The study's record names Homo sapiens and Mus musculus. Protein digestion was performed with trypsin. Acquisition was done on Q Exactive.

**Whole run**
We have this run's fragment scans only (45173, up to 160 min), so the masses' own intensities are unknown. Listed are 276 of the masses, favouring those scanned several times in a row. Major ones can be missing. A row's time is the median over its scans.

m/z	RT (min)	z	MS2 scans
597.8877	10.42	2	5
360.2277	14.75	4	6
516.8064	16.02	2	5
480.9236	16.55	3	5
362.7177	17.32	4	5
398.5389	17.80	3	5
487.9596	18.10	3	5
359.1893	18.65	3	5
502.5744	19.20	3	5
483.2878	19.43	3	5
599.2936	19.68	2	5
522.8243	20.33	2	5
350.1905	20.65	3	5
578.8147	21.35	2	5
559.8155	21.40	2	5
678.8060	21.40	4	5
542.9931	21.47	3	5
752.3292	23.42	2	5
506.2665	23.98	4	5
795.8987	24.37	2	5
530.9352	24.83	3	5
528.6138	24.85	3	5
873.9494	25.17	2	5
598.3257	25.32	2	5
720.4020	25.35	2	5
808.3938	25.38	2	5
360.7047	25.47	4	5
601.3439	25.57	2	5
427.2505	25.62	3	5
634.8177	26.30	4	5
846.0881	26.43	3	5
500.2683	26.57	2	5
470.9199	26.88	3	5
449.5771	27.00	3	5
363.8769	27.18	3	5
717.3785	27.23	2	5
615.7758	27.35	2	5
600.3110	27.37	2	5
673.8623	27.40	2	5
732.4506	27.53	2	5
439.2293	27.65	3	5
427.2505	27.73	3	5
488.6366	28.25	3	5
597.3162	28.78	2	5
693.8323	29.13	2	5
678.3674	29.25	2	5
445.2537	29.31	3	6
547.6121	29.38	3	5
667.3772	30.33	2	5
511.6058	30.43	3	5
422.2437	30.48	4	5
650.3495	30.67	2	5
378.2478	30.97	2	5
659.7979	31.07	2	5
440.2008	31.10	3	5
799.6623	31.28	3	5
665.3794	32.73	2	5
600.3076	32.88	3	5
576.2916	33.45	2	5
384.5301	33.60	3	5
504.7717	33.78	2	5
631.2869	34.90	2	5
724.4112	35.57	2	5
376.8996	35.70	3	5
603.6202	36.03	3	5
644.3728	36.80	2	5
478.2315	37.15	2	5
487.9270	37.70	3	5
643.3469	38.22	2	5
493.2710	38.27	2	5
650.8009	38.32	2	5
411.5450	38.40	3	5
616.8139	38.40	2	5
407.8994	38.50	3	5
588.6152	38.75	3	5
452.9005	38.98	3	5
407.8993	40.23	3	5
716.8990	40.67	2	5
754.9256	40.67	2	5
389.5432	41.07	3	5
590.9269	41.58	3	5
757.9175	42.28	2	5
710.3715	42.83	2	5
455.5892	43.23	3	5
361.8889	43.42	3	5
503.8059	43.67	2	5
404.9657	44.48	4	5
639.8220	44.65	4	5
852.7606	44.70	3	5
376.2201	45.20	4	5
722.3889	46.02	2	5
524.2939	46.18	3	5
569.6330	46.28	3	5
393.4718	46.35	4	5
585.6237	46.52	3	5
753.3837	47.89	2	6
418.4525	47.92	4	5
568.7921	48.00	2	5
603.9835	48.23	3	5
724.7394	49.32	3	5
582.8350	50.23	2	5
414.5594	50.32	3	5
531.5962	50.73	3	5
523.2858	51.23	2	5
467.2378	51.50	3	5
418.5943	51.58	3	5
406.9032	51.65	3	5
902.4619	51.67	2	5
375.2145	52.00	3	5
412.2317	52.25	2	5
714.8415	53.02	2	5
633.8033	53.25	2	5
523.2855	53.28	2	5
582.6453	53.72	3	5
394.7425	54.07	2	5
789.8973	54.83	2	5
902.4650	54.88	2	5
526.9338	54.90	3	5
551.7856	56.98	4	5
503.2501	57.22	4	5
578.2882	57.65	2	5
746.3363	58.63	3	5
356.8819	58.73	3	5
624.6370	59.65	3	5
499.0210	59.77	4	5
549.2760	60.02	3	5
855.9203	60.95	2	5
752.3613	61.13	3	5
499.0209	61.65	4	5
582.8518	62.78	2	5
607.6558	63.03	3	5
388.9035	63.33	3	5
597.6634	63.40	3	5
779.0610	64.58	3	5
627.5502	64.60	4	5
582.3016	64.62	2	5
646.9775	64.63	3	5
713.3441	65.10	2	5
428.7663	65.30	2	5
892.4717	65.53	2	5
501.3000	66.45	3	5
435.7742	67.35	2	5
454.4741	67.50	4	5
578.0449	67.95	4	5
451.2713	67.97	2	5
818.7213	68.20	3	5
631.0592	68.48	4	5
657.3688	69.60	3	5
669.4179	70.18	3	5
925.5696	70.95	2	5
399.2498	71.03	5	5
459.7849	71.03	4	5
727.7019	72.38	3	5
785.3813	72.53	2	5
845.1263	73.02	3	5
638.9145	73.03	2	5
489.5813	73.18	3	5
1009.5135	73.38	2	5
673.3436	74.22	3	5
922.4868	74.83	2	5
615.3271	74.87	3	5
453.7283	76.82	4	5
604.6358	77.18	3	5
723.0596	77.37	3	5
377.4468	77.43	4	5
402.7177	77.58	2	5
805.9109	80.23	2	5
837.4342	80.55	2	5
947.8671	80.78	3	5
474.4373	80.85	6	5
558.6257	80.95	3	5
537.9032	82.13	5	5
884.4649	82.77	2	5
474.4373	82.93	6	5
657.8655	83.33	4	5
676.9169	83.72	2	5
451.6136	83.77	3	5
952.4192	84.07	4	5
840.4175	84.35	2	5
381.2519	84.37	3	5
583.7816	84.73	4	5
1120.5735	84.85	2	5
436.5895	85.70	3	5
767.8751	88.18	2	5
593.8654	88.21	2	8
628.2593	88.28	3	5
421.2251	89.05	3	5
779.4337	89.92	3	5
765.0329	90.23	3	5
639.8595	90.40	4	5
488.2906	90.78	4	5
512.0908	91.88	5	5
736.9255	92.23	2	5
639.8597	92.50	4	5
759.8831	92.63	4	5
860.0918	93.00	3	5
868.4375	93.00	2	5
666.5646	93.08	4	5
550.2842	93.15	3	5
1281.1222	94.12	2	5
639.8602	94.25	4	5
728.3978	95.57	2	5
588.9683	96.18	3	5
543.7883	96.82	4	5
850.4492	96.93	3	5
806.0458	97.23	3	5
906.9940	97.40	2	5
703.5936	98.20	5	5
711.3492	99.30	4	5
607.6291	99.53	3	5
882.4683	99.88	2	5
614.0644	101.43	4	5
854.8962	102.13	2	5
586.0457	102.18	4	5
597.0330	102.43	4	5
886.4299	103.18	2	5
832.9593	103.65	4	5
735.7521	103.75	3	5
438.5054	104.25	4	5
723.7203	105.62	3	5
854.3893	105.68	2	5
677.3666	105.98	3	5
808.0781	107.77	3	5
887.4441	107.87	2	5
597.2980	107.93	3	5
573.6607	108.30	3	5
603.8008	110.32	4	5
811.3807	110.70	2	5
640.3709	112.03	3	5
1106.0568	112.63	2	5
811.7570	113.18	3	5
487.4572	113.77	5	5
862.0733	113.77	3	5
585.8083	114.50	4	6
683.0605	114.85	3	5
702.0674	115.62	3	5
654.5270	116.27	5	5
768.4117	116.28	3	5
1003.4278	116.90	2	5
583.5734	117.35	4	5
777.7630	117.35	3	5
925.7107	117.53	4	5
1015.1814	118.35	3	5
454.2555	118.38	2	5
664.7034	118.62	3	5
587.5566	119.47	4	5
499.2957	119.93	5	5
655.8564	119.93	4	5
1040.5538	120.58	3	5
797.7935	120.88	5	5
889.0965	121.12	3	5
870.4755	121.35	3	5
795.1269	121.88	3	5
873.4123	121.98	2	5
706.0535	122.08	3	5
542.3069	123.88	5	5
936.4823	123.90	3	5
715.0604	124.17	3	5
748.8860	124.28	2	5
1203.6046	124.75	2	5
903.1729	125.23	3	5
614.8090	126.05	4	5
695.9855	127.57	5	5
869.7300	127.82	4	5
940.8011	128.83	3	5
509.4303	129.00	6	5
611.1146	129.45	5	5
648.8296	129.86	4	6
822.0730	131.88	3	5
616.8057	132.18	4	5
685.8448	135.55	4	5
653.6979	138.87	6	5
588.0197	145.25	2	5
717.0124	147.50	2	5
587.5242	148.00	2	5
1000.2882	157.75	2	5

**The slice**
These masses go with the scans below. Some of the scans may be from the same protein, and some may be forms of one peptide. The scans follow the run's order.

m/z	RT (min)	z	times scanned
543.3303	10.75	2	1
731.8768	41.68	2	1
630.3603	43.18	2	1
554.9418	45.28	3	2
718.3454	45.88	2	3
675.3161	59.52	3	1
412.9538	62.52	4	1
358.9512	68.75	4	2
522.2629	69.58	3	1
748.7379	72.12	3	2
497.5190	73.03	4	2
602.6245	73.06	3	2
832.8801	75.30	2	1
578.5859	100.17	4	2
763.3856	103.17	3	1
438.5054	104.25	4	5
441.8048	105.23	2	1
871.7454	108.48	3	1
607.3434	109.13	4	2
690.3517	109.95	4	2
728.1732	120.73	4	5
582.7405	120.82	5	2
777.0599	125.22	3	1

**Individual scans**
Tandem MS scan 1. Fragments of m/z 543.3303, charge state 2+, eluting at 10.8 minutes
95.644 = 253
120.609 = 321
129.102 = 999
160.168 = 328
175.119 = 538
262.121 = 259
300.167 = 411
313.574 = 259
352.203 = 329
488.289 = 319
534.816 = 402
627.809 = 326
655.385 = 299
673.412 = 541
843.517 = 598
Matches: {"GGKGLGKGGAKR": 0.99}
Source protein: Histone H4 (H4C1, P62805)
Peaks accounted for:
- 175.12: y1
- 488.29: y5
- 673.41: y7
- 843.52: y9
- 300.17: b4
- 655.39: b8
- 534.82: prec-NH3 2+

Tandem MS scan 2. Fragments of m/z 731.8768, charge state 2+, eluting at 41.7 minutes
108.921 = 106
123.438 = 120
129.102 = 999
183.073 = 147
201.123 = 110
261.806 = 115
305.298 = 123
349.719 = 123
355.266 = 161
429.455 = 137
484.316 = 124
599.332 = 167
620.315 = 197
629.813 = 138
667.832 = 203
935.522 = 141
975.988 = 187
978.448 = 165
Matches: no reliable match

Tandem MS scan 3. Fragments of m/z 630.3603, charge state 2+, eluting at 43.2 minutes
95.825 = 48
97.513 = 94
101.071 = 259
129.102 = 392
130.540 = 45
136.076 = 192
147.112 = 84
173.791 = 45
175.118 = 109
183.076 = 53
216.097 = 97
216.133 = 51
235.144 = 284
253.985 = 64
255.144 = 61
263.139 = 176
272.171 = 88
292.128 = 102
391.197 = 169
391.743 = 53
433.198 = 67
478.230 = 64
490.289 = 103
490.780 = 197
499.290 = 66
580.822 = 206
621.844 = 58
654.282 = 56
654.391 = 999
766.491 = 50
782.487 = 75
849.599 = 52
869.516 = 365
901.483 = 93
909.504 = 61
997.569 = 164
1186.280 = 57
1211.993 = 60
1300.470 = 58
Matches: {"VYQSKPATLPR": 0.99}
Source protein: Mitochondrial nucleoid-associated protein 1 (MTNAP1, Q9BSJ5)
Peaks accounted for:
- 175.12: y1
- 272.17: y2
- 654.39: y6
- 782.49: y7
- 391.74: y7 2+
- 869.52: y8
- 997.57: y9
- 499.29: y9 2+
- 580.82: y10 2+
- 263.14: b2
- 391.20: b3
- 478.23: b4
- 255.14: y2-NH3
- 490.29: y9-H2O 2+
- 490.78: y9-NH3 2+
- 235.14: a2
- 621.84: prec-NH3 2+
- 216.10: internal QS
- 216.13: internal SK
- 292.13: internal YQ
- 101.07: Imm-Q
- 136.08: Imm-Y

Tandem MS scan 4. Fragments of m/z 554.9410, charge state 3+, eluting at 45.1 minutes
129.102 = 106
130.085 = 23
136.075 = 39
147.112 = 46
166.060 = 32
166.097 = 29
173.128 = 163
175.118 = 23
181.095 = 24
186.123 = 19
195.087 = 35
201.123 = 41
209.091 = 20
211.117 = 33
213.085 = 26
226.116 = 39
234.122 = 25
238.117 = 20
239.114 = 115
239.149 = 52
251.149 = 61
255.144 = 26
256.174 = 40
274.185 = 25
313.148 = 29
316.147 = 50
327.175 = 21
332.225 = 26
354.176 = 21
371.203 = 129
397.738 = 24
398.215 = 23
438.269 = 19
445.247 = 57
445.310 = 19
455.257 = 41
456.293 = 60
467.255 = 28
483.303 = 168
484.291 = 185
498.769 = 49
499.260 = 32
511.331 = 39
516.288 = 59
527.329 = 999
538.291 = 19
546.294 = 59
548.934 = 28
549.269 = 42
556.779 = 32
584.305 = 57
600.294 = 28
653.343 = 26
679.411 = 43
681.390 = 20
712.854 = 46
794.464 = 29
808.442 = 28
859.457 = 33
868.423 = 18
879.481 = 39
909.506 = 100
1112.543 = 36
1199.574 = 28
Matches: {"HTPQSPFTNHAAAAGR": 0.99}
Source protein: Mitochondrial nucleoid-associated protein 1 (MTNAP1, Q9BSJ5)
Peaks accounted for:
- 175.12: y1
- 445.25: y5
- 516.29: y6
- 653.34: y7
- 327.18: y7 2+
- 868.42: y9
- 1112.54: y11
- 556.78: y11 2+
- 1199.57: y12
- 600.29: y12 2+
- 712.85: y14 2+
- 239.11: b2
- 499.26: y6-NH3
- 316.15: b6-NH3 2+
- 211.12: a2
- 548.93: prec-H2O 3+
- 549.27: prec-NH3 3+

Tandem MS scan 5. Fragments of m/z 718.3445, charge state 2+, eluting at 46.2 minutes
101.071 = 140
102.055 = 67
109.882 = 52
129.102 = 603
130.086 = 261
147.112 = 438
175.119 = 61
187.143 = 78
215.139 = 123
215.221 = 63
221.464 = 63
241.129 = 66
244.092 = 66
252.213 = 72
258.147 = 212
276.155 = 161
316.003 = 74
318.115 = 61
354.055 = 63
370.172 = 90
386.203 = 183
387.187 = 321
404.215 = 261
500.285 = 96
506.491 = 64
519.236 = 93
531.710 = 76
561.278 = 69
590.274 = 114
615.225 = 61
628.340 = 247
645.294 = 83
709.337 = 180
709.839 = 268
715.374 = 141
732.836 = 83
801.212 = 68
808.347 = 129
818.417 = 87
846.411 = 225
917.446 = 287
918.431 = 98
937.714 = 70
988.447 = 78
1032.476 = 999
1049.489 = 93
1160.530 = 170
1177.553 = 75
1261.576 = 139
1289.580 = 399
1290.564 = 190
Matches: {"TRELQSMADQEK": 0.99}
Source protein: Pyrroline-5-carboxylate reductase 2 (PYCR2, Q96C36)
Peaks accounted for:
- 147.11: y1
- 276.16: y2
- 404.22: y3
- 519.24: y4
- 590.27: y5
- 808.35: y7
- 1049.49: y9
- 500.29: b4
- 628.34: b5
- 715.37: b6
- 846.41: b7
- 917.45: b8
- 1032.48: b9
- 1160.53: b10
- 1289.58: b11
- 645.29: b11 2+
- 129.10: y1-H2O
- 130.09: y1-NH3
- 258.15: y2-H2O
- 386.20: y3-H2O
- 387.19: y3-NH3
- 241.13: b2-NH3
- 370.17: b3-NH3
- 818.42: a7
- 1261.58: a11
- 709.34: prec-H2O 2+
- 709.84: prec-NH3 2+
- 244.09: internal DQ
- 101.07: Imm-Q
- 102.06: Imm-E

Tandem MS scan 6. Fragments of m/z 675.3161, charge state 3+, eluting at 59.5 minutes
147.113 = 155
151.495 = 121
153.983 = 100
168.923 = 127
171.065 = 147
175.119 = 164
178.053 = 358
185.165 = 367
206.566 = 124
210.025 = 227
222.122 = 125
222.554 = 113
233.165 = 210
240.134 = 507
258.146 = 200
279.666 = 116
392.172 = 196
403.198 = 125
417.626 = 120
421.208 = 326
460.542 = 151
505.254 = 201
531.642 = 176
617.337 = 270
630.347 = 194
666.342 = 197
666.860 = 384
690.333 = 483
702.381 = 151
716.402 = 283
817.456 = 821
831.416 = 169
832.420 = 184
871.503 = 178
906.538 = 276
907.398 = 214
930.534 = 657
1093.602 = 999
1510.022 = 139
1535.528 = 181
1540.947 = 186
Matches: {"SSKSAGALEEGTSEGQLC(cam)GR": 0.90}
Source protein: Armadillo repeat-containing protein 10 (ARMC10, Q8N2F6)
Peaks accounted for:
- 175.12: y1
- 392.17: y3
- 505.25: y4
- 690.33: y6
- 702.38: b8
- 831.42: b9

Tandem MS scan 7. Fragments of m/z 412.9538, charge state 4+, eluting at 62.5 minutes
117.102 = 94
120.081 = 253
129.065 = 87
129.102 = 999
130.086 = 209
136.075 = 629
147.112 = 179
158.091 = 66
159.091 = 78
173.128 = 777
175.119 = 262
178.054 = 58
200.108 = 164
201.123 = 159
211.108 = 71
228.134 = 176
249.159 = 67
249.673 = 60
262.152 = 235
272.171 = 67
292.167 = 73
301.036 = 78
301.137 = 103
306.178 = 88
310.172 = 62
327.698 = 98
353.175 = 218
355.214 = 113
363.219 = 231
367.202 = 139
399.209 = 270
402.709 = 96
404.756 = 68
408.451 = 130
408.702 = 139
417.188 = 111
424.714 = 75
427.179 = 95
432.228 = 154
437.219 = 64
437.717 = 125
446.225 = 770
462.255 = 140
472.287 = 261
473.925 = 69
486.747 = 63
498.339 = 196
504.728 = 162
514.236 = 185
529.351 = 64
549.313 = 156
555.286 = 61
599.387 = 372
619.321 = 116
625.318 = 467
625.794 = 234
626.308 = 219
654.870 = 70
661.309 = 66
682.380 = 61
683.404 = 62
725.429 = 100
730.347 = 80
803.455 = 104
Matches: {"NRYRDVSPFDHSR": 0.99}
Source protein: Tyrosine-protein phosphatase non-receptor type 1 (PTPN1, P18031)
Peaks accounted for:
- 175.12: y1
- 262.15: y2
- 399.21: y3
- 200.11: y3 2+
- 514.24: y4
- 661.31: y5
- 353.18: b5 2+
- 402.71: b6 2+
- 446.23: b7 2+
- 625.79: b10 2+
- 158.09: y1-NH3
- 417.19: b3-NH3
- 437.22: b7-H2O 2+
- 408.45: prec-H2O 4+
- 408.70: prec-NH3 4+
- 120.08: Imm-F
- 136.08: Imm-Y

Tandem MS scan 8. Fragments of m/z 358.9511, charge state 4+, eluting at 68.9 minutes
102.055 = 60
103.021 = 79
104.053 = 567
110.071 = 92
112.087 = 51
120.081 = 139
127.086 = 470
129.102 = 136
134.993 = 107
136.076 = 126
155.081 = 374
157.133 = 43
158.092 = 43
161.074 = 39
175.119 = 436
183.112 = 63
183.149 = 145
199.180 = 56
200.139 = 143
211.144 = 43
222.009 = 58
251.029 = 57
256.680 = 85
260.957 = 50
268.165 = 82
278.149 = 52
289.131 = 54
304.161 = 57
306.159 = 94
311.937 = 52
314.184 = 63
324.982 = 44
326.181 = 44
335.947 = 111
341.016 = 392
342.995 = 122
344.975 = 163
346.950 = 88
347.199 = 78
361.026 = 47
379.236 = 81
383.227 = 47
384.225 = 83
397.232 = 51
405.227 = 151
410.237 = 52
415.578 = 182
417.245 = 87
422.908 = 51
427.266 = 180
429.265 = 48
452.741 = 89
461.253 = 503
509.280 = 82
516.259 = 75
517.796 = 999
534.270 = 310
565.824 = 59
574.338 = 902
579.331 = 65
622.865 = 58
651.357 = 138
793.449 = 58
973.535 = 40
Matches: {"MGPLINRPHLER": 0.99}
Source protein: 4-trimethylaminobutyraldehyde dehydrogenase (ALDH9A1, P49189)
Peaks accounted for:
- 175.12: y1
- 304.16: y2
- 417.25: y3
- 651.36: y5
- 326.18: y5 2+
- 461.25: y7 2+
- 517.80: y8 2+
- 574.34: y9 2+
- 383.23: y9 3+
- 622.87: y10 2+
- 415.58: y10 3+
- 311.94: y10 4+
- 158.09: y1-NH3
- 452.74: y7-NH3 2+
- 509.28: y8-NH3 2+
- 565.82: y9-NH3 2+
- 161.07: a2
- 127.09: internal GP-CO
- 155.08: internal GP
- 183.15: internal PL-CO
- 211.14: internal PL
- 268.17: internal GPL
- 102.06: Imm-E
- 104.05: Imm-M
- 110.07: Imm-H
- 112.09: Imm-R-NH3

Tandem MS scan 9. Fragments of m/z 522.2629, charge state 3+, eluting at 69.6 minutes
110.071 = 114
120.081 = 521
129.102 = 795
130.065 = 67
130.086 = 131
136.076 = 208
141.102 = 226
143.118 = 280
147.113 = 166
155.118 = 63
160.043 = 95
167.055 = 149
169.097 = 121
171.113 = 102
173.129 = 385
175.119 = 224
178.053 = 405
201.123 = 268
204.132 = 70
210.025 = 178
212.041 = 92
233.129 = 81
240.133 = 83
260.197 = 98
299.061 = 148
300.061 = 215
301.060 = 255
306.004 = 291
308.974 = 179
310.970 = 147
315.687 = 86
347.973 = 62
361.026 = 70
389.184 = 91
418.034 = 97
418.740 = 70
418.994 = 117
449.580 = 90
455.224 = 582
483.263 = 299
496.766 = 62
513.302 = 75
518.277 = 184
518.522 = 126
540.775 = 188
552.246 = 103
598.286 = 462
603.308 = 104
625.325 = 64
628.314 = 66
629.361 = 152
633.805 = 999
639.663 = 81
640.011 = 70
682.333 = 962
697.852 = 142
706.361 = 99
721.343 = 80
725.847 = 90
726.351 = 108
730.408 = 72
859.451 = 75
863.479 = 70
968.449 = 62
Matches: {"LSPADDELYQRTR selected as M+1": 0.99}
Source protein: NADH dehydrogenase [ubiquinone] 1 alpha subcomplex assembly factor 3 (NDUFAF3, Q9BU61)
Peaks accounted for:
- 175.12: y1
- 418.74: y6 2+
- 483.26: y7 2+
- 540.78: y8 2+
- 598.29: y9 2+
- 633.81: y10 2+
- 682.33: y11 2+
- 455.22: y11 3+
- 725.85: y12 2+
- 201.12: b2
- 706.36: y5-NH3
- 173.13: a2
- 136.08: Imm-Y
- 726.35: y12 2+ 13C

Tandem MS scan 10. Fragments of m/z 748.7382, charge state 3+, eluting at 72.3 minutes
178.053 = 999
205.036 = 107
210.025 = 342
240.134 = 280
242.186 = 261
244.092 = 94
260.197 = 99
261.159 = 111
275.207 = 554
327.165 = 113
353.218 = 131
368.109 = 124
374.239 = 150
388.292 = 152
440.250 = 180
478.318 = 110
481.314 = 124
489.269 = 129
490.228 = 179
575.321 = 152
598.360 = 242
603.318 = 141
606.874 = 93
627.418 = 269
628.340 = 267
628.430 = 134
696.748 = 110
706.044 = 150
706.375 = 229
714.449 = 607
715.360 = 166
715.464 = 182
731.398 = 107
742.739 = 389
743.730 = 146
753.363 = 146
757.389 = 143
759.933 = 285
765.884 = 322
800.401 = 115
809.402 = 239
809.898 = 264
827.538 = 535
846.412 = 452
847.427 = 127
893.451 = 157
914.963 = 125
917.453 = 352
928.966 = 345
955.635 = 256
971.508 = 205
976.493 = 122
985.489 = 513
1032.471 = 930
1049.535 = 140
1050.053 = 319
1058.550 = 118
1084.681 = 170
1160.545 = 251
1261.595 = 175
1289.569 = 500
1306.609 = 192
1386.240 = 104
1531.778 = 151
Against scan 5, the neutral mass is about 808.52 Da heavier. Recurring here: scan 5's b5, b6, b7, b8, b9, b10 and b11. Moved by the same mass, divided by the ion's charge: scan 5's b11 2+ to 1049.54 (b19 2+ here), y1 to 955.64 (y9 here), y2 to 1084.68 (y10 here).
Matches: {"TRELQSMADQEKISPAALKK": 0.99}
Source protein: Pyrroline-5-carboxylate reductase 2 (PYCR2, Q96C36)
Peaks accounted for:
- 275.21: y2
- 388.29: y3
- 627.42: y6
- 714.45: y7
- 827.54: y8
- 955.64: y9
- 478.32: y9 2+
- 1084.68: y10
- 606.87: y11 2+
- 628.34: b5
- 715.36: b6
- 846.41: b7
- 917.45: b8
- 1032.47: b9
- 1160.55: b10
- 1289.57: b11
- 765.88: b13 2+
- 809.40: b14 2+
- 893.45: b16 2+
- 928.97: b17 2+
- 985.49: b18 2+
- 1049.54: b19 2+
- 598.36: y11-NH3 2+
- 800.40: b14-H2O 2+
- 976.49: b18-H2O 2+
- 742.74: prec-H2O 3+
- 240.13: internal PAA
- 242.19: internal KI
- 244.09: internal DQ
- 327.17: internal SPAA
- 353.22: internal PAAL
- 481.31: internal PAALK
- 809.90: b14 2+ 13C

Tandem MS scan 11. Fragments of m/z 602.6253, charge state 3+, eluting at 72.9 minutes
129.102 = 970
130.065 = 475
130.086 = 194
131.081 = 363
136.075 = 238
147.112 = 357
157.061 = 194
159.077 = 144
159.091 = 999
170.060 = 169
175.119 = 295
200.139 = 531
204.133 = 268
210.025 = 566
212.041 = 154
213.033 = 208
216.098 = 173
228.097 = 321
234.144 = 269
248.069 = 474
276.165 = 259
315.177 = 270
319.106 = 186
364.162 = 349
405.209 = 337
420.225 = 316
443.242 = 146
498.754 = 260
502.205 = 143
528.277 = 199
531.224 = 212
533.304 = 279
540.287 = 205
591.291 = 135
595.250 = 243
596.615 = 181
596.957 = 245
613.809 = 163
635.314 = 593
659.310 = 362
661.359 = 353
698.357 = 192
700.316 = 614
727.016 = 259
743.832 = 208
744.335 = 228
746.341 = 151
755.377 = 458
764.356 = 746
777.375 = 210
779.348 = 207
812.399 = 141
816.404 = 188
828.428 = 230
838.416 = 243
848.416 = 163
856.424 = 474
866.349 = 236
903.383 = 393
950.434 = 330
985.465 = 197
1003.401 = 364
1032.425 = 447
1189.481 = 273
Matches: {"SARPQTGGTWESQWSK": 0.99}
Source protein: Armadillo repeat-containing protein 10 (ARMC10, Q8N2F6)
Peaks accounted for:
- 147.11: y1
- 234.14: y2
- 420.23: y3
- 635.31: y5
- 764.36: y6
- 950.43: y7
- 746.34: y13 2+
- 159.08: b2
- 315.18: b3
- 540.29: b5
- 698.36: b7
- 755.38: b8
- 856.42: b9
- 129.10: y1-H2O
- 130.09: y1-NH3
- 838.42: b9-H2O
- 131.08: a2
- 828.43: a9
- 596.62: prec-H2O 3+
- 216.10: internal TGG
- 159.09: Imm-W

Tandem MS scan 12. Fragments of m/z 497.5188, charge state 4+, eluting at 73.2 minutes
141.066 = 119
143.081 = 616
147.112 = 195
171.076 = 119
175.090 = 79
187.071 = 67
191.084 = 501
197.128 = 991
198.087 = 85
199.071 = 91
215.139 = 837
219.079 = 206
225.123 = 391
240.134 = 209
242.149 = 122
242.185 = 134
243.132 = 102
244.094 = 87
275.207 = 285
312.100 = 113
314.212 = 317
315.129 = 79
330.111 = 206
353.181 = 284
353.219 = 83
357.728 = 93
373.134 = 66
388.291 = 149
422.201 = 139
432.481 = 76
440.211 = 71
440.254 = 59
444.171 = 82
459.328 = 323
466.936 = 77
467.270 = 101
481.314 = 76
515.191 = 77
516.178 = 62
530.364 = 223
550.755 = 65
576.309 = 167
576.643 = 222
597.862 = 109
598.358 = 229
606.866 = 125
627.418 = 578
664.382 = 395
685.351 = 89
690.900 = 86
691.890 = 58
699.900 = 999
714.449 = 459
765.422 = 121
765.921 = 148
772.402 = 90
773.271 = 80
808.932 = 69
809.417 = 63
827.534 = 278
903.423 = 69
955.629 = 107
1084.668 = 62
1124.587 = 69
Relative to scan 10, the neutral mass is about 257.15 Da lighter. Recurring here: that scan's y2, y3, y6, y7, y8, y9, y10 and y11 2+.
Matches: {"ELQSMADQEKISPAALKK": 0.99}
Source protein: Pyrroline-5-carboxylate reductase 2 (PYCR2, Q96C36)
Peaks accounted for:
- 147.11: y1
- 275.21: y2
- 388.29: y3
- 459.33: y4
- 530.36: y5
- 627.42: y6
- 314.21: y6 2+
- 714.45: y7
- 357.73: y7 2+
- 827.53: y8
- 955.63: y9
- 1084.67: y10
- 606.87: y11 2+
- 664.38: y12 2+
- 699.90: y13 2+
- 466.94: y13 3+
- 765.42: y14 2+
- 808.93: y15 2+
- 243.13: b2
- 597.86: y11-H2O 2+
- 598.36: y11-NH3 2+
- 690.90: y13-H2O 2+
- 225.12: b2-H2O
- 353.18: b3-H2O
- 440.21: b4-H2O
- 215.14: a2
- 143.08: internal AA
- 187.07: internal AD
- 191.08: internal SM-CO
- 219.08: internal SM
- 240.13: internal PAA
- 242.15: internal LQ
- 242.19: internal KI
- 244.09: internal DQ
- 315.13: internal ADQ
- 353.22: internal PAAL
- 373.13: internal DQE
- 444.17: internal ADQE
- 481.31: internal PAALK
- 467.27: y13 3+ 13C
- 765.92: y14 2+ 13C

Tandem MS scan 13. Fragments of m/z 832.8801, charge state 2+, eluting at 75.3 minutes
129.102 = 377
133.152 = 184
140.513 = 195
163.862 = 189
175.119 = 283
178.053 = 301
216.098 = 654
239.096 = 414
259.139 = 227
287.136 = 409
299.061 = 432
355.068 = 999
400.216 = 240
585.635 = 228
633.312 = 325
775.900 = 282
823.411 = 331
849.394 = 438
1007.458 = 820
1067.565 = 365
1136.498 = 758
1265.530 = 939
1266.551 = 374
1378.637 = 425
Matches: {"SAGALEEGTSEGQLCGR": 0.99}
Source protein: Armadillo repeat-containing protein 10 (ARMC10, Q8N2F6)
Peaks accounted for:
- 175.12: y1
- 633.31: y6
- 849.39: y8
- 1007.46: y10
- 1136.50: y11
- 1265.53: y12
- 1378.64: y13
- 216.10: b3
- 287.14: b4
- 400.22: b5
- 259.14: a4

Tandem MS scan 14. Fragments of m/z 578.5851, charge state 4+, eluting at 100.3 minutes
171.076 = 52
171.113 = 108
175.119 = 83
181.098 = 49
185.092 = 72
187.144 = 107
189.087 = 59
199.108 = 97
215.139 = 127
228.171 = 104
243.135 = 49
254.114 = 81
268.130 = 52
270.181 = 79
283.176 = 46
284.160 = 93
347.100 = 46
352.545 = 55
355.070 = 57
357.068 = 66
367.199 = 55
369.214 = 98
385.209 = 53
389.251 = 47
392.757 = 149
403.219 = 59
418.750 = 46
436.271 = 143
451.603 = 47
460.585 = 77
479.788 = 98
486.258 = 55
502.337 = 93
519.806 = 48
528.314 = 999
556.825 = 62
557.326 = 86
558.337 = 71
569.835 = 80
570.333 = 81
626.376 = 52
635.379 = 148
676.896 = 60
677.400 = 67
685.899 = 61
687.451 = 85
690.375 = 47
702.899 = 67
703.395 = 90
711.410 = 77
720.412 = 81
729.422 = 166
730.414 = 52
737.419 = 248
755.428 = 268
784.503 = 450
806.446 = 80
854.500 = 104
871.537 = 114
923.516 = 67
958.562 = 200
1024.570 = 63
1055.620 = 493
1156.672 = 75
Matches: {"VKLESPTVSTLTPSSPGKLLTR": 0.99}
Source protein: Pyrroline-5-carboxylate reductase 2 (PYCR2, Q96C36)
Peaks accounted for:
- 175.12: y1
- 389.25: y3
- 502.34: y4
- 687.45: y6
- 784.50: y7
- 392.76: y7 2+
- 871.54: y8
- 436.27: y8 2+
- 958.56: y9
- 479.79: y9 2+
- 1055.62: y10
- 528.31: y10 2+
- 352.55: y10 3+
- 1156.67: y11
- 635.38: y12 2+
- 685.90: y13 2+
- 729.42: y14 2+
- 228.17: b2
- 557.33: b5
- 755.43: b7
- 854.50: b8
- 519.81: y10-NH3 2+
- 569.84: y11-H2O 2+
- 570.33: y11-NH3 2+
- 626.38: y12-H2O 2+
- 676.90: y13-H2O 2+
- 720.41: y14-H2O 2+
- 737.42: b7-H2O
- 369.21: b7-H2O 2+
- 418.75: b8-H2O 2+
- 923.52: b9-H2O
- 1024.57: b10-H2O
- 171.08: internal ST-H2O
- 171.11: internal PT-CO
- 181.10: internal PT-H2O
- 185.09: internal SP
- 187.14: internal TL-CO
- 189.09: internal ST
- 199.11: internal PT
- 215.14: internal TL
- 243.14: internal LE
- 283.18: internal PGK
- 385.21: internal SPTV
- 403.22: internal STLT
- 486.26: internal PTVST
- 677.40: y13-H2O 2+ 13C

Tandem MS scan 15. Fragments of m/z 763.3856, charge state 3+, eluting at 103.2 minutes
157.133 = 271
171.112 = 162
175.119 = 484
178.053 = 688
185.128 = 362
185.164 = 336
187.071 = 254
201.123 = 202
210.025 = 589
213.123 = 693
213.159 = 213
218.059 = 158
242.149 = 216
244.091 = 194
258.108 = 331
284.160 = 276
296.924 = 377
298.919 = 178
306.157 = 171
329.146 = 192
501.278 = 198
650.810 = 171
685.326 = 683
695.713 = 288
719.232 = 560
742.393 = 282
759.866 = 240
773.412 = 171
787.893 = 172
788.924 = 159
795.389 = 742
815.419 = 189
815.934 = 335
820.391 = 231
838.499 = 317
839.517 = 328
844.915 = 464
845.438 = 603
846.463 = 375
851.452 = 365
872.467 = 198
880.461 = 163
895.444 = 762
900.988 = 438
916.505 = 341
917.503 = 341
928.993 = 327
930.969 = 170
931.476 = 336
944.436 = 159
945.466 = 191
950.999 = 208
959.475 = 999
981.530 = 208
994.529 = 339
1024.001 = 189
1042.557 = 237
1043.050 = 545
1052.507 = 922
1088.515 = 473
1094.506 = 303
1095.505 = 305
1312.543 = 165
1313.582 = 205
Matches: {"LAGEGATVAACDLDRAAAQETVR": 0.90}
Source protein: (3R)-3-hydroxyacyl-CoA dehydrogenase (HSD17B8, Q92506)
Peaks accounted for:
- 175.12: y1
- 845.44: y8
- 501.28: y9 2+
- 759.87: y14 2+
- 795.39: y15 2+
- 844.92: y16 2+
- 895.44: y17 2+
- 930.97: y18 2+
- 959.48: y19 2+
- 1024.00: y20 2+
- 1052.51: y21 2+
- 185.13: b2
- 242.15: b3
- 944.44: b11
- 820.39: b18-NH3 2+
- 157.13: a2
- 244.09: internal GEG
- 258.11: internal AGE
- 329.15: internal AQE
- 931.48: y18 2+ 13C

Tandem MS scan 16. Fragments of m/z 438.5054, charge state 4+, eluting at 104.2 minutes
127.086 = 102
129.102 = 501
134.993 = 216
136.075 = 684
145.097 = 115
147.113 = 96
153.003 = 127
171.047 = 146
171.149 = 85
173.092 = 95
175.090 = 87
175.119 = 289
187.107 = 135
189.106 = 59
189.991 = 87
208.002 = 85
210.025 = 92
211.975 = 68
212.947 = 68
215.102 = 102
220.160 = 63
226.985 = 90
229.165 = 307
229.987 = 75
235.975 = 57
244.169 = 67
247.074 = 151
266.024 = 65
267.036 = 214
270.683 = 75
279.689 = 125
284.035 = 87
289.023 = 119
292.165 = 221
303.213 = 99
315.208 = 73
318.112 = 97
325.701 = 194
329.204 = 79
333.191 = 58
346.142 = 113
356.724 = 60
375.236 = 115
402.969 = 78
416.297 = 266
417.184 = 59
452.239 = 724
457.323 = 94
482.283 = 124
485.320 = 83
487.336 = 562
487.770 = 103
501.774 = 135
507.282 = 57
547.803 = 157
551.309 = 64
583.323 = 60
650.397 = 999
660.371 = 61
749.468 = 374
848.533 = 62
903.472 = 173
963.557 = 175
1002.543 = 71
Matches: {"RKTVTAMDVVYALKR": 0.99}
Source protein: Histone H4 (H4C1, P62805)
Peaks accounted for:
- 175.12: y1
- 303.21: y2
- 416.30: y3
- 487.34: y4
- 244.17: y4 2+
- 650.40: y5
- 325.70: y5 2+
- 749.47: y6
- 375.24: y6 2+
- 848.53: y7
- 963.56: y8
- 482.28: y8 2+
- 547.80: y9 2+
- 583.32: y10 2+
- 485.32: b4
- 329.20: b6 2+
- 903.47: b8
- 452.24: b8 2+
- 1002.54: b9
- 501.77: b9 2+
- 551.31: b10 2+
- 457.32: a4
- 145.10: internal TA-CO
- 173.09: internal TA
- 187.11: internal DV-CO
- 215.10: internal DV
- 247.07: internal MD
- 318.11: internal AMD
- 346.14: internal MDV
- 136.08: Imm-Y

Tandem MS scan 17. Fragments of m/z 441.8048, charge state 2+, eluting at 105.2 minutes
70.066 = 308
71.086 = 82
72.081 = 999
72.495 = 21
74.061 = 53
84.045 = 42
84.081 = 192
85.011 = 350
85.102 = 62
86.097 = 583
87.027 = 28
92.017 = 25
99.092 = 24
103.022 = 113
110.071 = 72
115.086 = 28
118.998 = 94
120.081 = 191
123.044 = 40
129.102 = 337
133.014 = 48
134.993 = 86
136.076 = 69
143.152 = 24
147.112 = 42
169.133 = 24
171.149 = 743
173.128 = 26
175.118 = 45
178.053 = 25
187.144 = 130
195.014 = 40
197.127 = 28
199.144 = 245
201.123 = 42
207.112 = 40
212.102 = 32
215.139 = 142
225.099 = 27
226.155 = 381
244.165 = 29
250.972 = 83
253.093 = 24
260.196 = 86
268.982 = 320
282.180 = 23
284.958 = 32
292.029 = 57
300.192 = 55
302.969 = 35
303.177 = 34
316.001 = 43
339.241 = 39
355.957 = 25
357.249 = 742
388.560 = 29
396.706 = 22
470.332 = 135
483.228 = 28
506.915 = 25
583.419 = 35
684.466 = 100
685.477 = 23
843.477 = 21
Matches: {"VVTIIPKI": 0.99}
Source protein: Armadillo repeat-containing protein 10 (ARMC10, Q8N2F6)
Peaks accounted for:
- 260.20: y2
- 357.25: y3
- 470.33: y4
- 583.42: y5
- 684.47: y6
- 199.14: b2
- 300.19: b3
- 339.24: y3-H2O
- 282.18: b3-H2O
- 171.15: a2
- 173.13: internal VT-CO
- 187.14: internal TI-CO
- 197.13: internal TI-H2O
- 201.12: internal VT
- 215.14: internal TI
- 226.16: internal PK
- 70.07: Imm-P
- 72.08: Imm-V
- 74.06: Imm-T
- 84.08: Imm-K-NH3
- 86.10: Imm-L/I

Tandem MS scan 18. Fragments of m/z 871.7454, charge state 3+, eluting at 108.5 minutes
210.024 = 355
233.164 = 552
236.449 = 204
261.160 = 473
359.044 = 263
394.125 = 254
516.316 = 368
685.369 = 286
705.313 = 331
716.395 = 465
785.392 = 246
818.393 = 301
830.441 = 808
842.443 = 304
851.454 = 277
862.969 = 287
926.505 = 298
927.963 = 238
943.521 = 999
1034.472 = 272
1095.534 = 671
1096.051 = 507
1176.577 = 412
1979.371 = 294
Matches: {"SSKSAEDLTDGSYDDVLNAEQLQK": 0.90}
Source protein: a variant or close relative of Armadillo repeat-containing protein 10 (ARMC10, Q8N2F6)
Peaks accounted for:
- 516.32: y4
- 716.40: y6
- 830.44: y7
- 943.52: y8
- 705.31: b7
- 818.39: b8
- 1034.47: b10
- 926.51: y8-NH3
- 394.13: internal YDD

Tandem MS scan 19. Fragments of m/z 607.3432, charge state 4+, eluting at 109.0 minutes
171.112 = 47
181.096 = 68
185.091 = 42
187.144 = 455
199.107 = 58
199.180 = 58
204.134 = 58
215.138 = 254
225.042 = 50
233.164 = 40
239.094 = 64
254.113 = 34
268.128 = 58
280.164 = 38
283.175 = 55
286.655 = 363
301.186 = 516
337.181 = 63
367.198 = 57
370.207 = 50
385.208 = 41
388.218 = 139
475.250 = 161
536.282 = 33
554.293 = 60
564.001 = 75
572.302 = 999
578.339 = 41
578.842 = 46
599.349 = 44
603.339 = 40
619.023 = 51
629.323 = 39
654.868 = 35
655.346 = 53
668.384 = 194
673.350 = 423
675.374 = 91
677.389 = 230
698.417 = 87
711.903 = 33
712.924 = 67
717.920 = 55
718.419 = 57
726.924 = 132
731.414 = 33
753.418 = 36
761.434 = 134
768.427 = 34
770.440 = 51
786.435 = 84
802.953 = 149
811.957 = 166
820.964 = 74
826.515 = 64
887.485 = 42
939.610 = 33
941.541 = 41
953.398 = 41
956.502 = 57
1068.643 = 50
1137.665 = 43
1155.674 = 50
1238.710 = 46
Matches: {"TLLDRVKLESPTVSTLTPSSPGK": 0.99}
Source protein: Pyrroline-5-carboxylate reductase 2 (PYCR2, Q96C36)
Peaks accounted for:
- 204.13: y2
- 301.19: y3
- 388.22: y4
- 475.25: y5
- 572.30: y6
- 286.66: y6 2+
- 673.35: y7
- 337.18: y7 2+
- 786.44: y8
- 887.49: y9
- 215.14: b2
- 599.35: b5
- 698.42: b6
- 826.52: b7
- 1068.64: b9
- 1155.67: b10
- 578.34: b10 2+
- 677.39: b12 2+
- 726.92: b13 2+
- 770.44: b14 2+
- 820.96: b15 2+
- 619.02: b17 3+
- 283.18: y3-H2O
- 370.21: y4-H2O
- 554.29: y6-H2O
- 655.35: y7-H2O
- 768.43: y8-H2O
- 385.21: y8-NH3 2+
- 956.50: y10-H2O
- 1137.67: b10-H2O
- 668.38: b12-H2O 2+
- 717.92: b13-H2O 2+
- 761.43: b14-H2O 2+
- 811.96: b15-H2O 2+
- 187.14: a2
- 171.11: internal PT-CO
- 181.10: internal PT-H2O
- 185.09: internal SP
- 199.11: internal PT
- 578.84: b10 2+ 13C
- 718.42: b13-H2O 2+ 13C

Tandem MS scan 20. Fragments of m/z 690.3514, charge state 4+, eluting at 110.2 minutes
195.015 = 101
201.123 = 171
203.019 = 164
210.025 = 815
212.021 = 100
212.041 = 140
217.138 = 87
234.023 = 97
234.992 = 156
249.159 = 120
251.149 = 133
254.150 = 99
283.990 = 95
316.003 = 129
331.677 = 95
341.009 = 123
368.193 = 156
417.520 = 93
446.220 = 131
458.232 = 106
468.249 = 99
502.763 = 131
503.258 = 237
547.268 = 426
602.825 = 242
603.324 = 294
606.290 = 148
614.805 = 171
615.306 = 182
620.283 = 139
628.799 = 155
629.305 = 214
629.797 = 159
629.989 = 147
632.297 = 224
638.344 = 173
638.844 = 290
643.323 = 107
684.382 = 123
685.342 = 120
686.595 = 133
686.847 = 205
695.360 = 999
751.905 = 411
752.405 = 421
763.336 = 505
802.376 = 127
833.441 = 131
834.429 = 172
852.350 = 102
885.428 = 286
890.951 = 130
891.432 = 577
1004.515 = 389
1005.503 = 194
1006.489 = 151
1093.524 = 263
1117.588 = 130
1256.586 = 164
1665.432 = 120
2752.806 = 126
Matches: {"IKLHQEDNDYINASLIKMEEAQR": 0.99}
Source protein: Tyrosine-protein phosphatase non-receptor type 1 (PTPN1, P18031)
Peaks accounted for:
- 503.26: y4
- 632.30: y5
- 763.34: y6
- 891.43: y7
- 446.22: y7 2+
- 1004.52: y8
- 502.76: y8 2+
- 1117.59: y9
- 602.83: y10 2+
- 638.34: y11 2+
- 695.36: y12 2+
- 751.91: y13 2+
- 833.44: y14 2+
- 890.95: y15 2+
- 1005.50: y17 2+
- 1093.52: b9
- 547.27: b9 2+
- 1256.59: b10
- 628.80: b10 2+
- 685.34: b11 2+
- 686.85: y12-NH3 2+
- 620.28: b10-NH3 2+
- 201.12: internal SL
- 251.15: internal LH
- 603.32: y10 2+ 13C
- 629.31: b10 2+ 13C
- 752.41: y13 2+ 13C

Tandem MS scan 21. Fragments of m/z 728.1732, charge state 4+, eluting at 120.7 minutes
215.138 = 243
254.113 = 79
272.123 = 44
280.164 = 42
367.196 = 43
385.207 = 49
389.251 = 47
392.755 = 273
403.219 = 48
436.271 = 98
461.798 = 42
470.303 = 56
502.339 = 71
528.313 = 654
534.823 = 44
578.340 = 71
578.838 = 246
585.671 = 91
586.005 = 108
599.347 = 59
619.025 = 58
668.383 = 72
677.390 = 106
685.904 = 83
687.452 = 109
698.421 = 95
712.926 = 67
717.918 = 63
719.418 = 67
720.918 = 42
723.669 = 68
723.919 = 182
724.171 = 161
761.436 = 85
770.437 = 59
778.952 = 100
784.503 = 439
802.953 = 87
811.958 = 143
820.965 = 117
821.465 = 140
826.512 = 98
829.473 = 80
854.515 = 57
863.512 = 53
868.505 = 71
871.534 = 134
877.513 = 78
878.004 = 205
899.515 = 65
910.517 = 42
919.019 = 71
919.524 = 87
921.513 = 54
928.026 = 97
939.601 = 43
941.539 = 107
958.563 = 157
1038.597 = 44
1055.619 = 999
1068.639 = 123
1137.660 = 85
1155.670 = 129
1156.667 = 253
Against scan 19, this peptide measures about 483.32 Da heavier. Shared peaks include that scan's b7, b9, b10, b10 2+, b12 2+, b14 2+, b15 2+ and b17 3+. Moved by the same mass: that scan's y2 to 687.45 (y6 here), y3 to 784.50 (y7 here), y4 to 871.53 (y8 here), y5 to 958.56 (y9 here), y6 to 1055.62 (y10 here).
Matches: {"TLLDRVKLESPTVSTLTPSSPGKLLTR": 0.99}
Source protein: Pyrroline-5-carboxylate reductase 2 (PYCR2, Q96C36)
Peaks accounted for:
- 389.25: y3
- 502.34: y4
- 687.45: y6
- 784.50: y7
- 392.76: y7 2+
- 871.53: y8
- 436.27: y8 2+
- 958.56: y9
- 1055.62: y10
- 528.31: y10 2+
- 1156.67: y11
- 578.84: y11 2+
- 685.90: y13 2+
- 778.95: y15 2+
- 829.47: y16 2+
- 878.00: y17 2+
- 585.67: y17 3+
- 921.51: y18 2+
- 215.14: b2
- 599.35: b5
- 698.42: b6
- 826.51: b7
- 939.60: b8
- 470.30: b8 2+
- 1068.64: b9
- 534.82: b9 2+
- 1155.67: b10
- 578.34: b10 2+
- 677.39: b12 2+
- 770.44: b14 2+
- 820.97: b15 2+
- 877.51: b16 2+
- 928.03: b17 2+
- 619.03: b17 3+
- 854.52: y8-NH3
- 941.54: y9-NH3
- 1038.60: y10-NH3
- 1137.66: b10-H2O
- 668.38: b12-H2O 2+
- 717.92: b13-H2O 2+
- 761.44: b14-H2O 2+
- 811.96: b15-H2O 2+
- 868.51: b16-H2O 2+
- 919.02: b17-H2O 2+
- 919.52: b17-NH3 2+
- 723.67: prec-H2O 4+
- 723.92: prec-NH3 4+
- 254.11: internal PSS-H2O
- 272.12: internal PSS
- 385.21: internal SPTV
- 403.22: internal STLT
- 586.01: y17 3+ 13C
- 724.17: prec-NH3 4+ 13C
- 821.47: b15 2+ 13C

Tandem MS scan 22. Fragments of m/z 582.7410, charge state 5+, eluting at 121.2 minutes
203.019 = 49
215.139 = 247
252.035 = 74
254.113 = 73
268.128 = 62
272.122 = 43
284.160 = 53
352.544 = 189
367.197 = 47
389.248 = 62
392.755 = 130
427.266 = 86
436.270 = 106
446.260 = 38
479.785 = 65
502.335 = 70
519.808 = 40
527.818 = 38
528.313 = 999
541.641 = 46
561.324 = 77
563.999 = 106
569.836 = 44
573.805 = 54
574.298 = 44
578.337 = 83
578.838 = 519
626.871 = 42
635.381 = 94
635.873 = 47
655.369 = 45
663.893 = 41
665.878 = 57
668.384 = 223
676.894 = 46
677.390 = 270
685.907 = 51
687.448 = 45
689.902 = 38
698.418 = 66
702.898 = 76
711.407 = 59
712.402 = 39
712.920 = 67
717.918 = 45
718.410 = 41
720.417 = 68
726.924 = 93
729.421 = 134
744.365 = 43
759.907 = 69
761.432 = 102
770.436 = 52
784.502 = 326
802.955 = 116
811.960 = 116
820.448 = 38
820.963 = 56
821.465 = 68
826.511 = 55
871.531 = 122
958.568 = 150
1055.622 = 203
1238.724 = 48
Same neutral mass as scan 21, at another charge and at about the same time. The peaks in common include scan 21's y7 2+, y8, y8 2+, y9, y10, y10 2+, y11 2+ and y13 2+.
Matches: {"TLLDRVKLESPTVSTLTPSSPGKLLTR": 0.99}
Source protein: Pyrroline-5-carboxylate reductase 2 (PYCR2, Q96C36)
Peaks accounted for:
- 389.25: y3
- 502.34: y4
- 687.45: y6
- 784.50: y7
- 392.76: y7 2+
- 871.53: y8
- 436.27: y8 2+
- 958.57: y9
- 479.79: y9 2+
- 1055.62: y10
- 528.31: y10 2+
- 352.54: y10 3+
- 578.84: y11 2+
- 635.38: y12 2+
- 685.91: y13 2+
- 729.42: y14 2+
- 215.14: b2
- 698.42: b6
- 826.51: b7
- 578.34: b10 2+
- 626.87: b11 2+
- 677.39: b12 2+
- 726.92: b13 2+
- 770.44: b14 2+
- 820.96: b15 2+
- 427.27: y8-H2O 2+
- 519.81: y10-NH3 2+
- 676.89: y13-H2O 2+
- 720.42: y14-H2O 2+
- 668.38: b12-H2O 2+
- 717.92: b13-H2O 2+
- 718.41: b13-NH3 2+
- 761.43: b14-H2O 2+
- 811.96: b15-H2O 2+
- 254.11: internal PSS-H2O
- 272.12: internal PSS
- 821.47: b15 2+ 13C

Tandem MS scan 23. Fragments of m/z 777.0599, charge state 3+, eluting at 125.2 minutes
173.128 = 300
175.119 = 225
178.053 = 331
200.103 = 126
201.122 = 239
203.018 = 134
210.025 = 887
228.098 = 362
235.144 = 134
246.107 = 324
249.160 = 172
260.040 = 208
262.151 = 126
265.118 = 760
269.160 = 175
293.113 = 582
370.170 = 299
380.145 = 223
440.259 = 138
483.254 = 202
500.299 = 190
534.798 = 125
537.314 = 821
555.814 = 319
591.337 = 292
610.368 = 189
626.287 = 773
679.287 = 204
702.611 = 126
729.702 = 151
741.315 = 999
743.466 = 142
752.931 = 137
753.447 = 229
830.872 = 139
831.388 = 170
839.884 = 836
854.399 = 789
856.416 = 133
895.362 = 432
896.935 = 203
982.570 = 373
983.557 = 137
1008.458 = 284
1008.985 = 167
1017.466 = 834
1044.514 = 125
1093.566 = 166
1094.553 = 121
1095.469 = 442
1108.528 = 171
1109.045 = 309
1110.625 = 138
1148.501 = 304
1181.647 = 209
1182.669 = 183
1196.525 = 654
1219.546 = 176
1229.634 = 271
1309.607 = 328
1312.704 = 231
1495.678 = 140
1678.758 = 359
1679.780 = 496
Matches: {"ISLLQREAAQAMYIDSYNSR": 0.99}
Source protein: NADH dehydrogenase [ubiquinone] 1 alpha subcomplex assembly factor 3 (NDUFAF3, Q9BU61)
Peaks accounted for:
- 175.12: y1
- 262.15: y2
- 626.29: y5
- 741.32: y6
- 854.40: y7
- 1017.47: y8
- 1148.50: y9
- 1219.55: y10
- 1108.53: y19 2+
- 201.12: b2
- 982.57: b9
- 1110.63: b10
- 555.81: b10 2+
- 1181.65: b11
- 591.34: b11 2+
- 1312.70: b12
- 173.13: a2

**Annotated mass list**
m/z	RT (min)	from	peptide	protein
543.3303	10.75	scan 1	GGKGLGKGGAKR	H4C1
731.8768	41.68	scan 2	no label	-
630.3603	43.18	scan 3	VYQSKPATLPR	MTNAP1
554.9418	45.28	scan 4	HTPQSPFTNHAAAAGR	MTNAP1
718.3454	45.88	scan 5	TRELQSMADQEK	PYCR2
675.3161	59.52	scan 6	SSKSAGALEEGTSEGQLC(cam)GR	ARMC10
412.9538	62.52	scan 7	NRYRDVSPFDHSR	PTPN1
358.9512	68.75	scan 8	MGPLINRPHLER	ALDH9A1
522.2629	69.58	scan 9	LSPADDELYQRTR selected as M+1	NDUFAF3
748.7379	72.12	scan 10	TRELQSMADQEKISPAALKK	PYCR2
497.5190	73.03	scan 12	ELQSMADQEKISPAALKK	PYCR2
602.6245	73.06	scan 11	SARPQTGGTWESQWSK	ARMC10
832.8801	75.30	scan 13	SAGALEEGTSEGQLCGR	ARMC10
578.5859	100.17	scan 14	VKLESPTVSTLTPSSPGKLLTR	PYCR2
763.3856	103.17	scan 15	LAGEGATVAACDLDRAAAQETVR	HSD17B8
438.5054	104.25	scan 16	RKTVTAMDVVYALKR	H4C1
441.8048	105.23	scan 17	VVTIIPKI	ARMC10
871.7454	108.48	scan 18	SSKSAEDLTDGSYDDVLNAEQLQK	a variant or close relative of ARMC10
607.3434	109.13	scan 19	TLLDRVKLESPTVSTLTPSSPGK	PYCR2
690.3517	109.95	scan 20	IKLHQEDNDYINASLIKMEEAQR	PTPN1
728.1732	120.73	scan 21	TLLDRVKLESPTVSTLTPSSPGKLLTR	PYCR2
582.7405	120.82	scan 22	TLLDRVKLESPTVSTLTPSSPGKLLTR	PYCR2
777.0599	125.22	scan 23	ISLLQREAAQAMYIDSYNSR	NDUFAF3

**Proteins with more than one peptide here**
- Scans 1 and 16: 2 peptides of Histone H4 (H4C1, P62805). These scans cover residues 7-18 and 79-93 of its 103 residues.
- Scans 3 and 4: 2 peptides of Mitochondrial nucleoid-associated protein 1 (MTNAP1, Q9BSJ5). These scans cover residues 41-51 and 438-453 of its 609 residues.
- Scans 5, 10, 12, 14, 19, 21 and 22: 6 peptides of Pyrroline-5-carboxylate reductase 2 (PYCR2, Q96C36). These scans cover residues 265-311 of its 320 residues.
- Scans 6, 11, 13, 17 and 18: 5 peptides of Armadillo repeat-containing protein 10 (ARMC10, Q8N2F6) or of its close relatives.
- Scans 7 and 20: 2 peptides of Tyrosine-protein phosphatase non-receptor type 1 (PTPN1, P18031). These scans cover residues 44-79 of its 435 residues.
- Scans 9 and 23: 2 peptides of NADH dehydrogenase [ubiquinone] 1 alpha subcomplex assembly factor 3 (NDUFAF3, Q9BU61). These scans cover residues 34-66 of its 184 residues.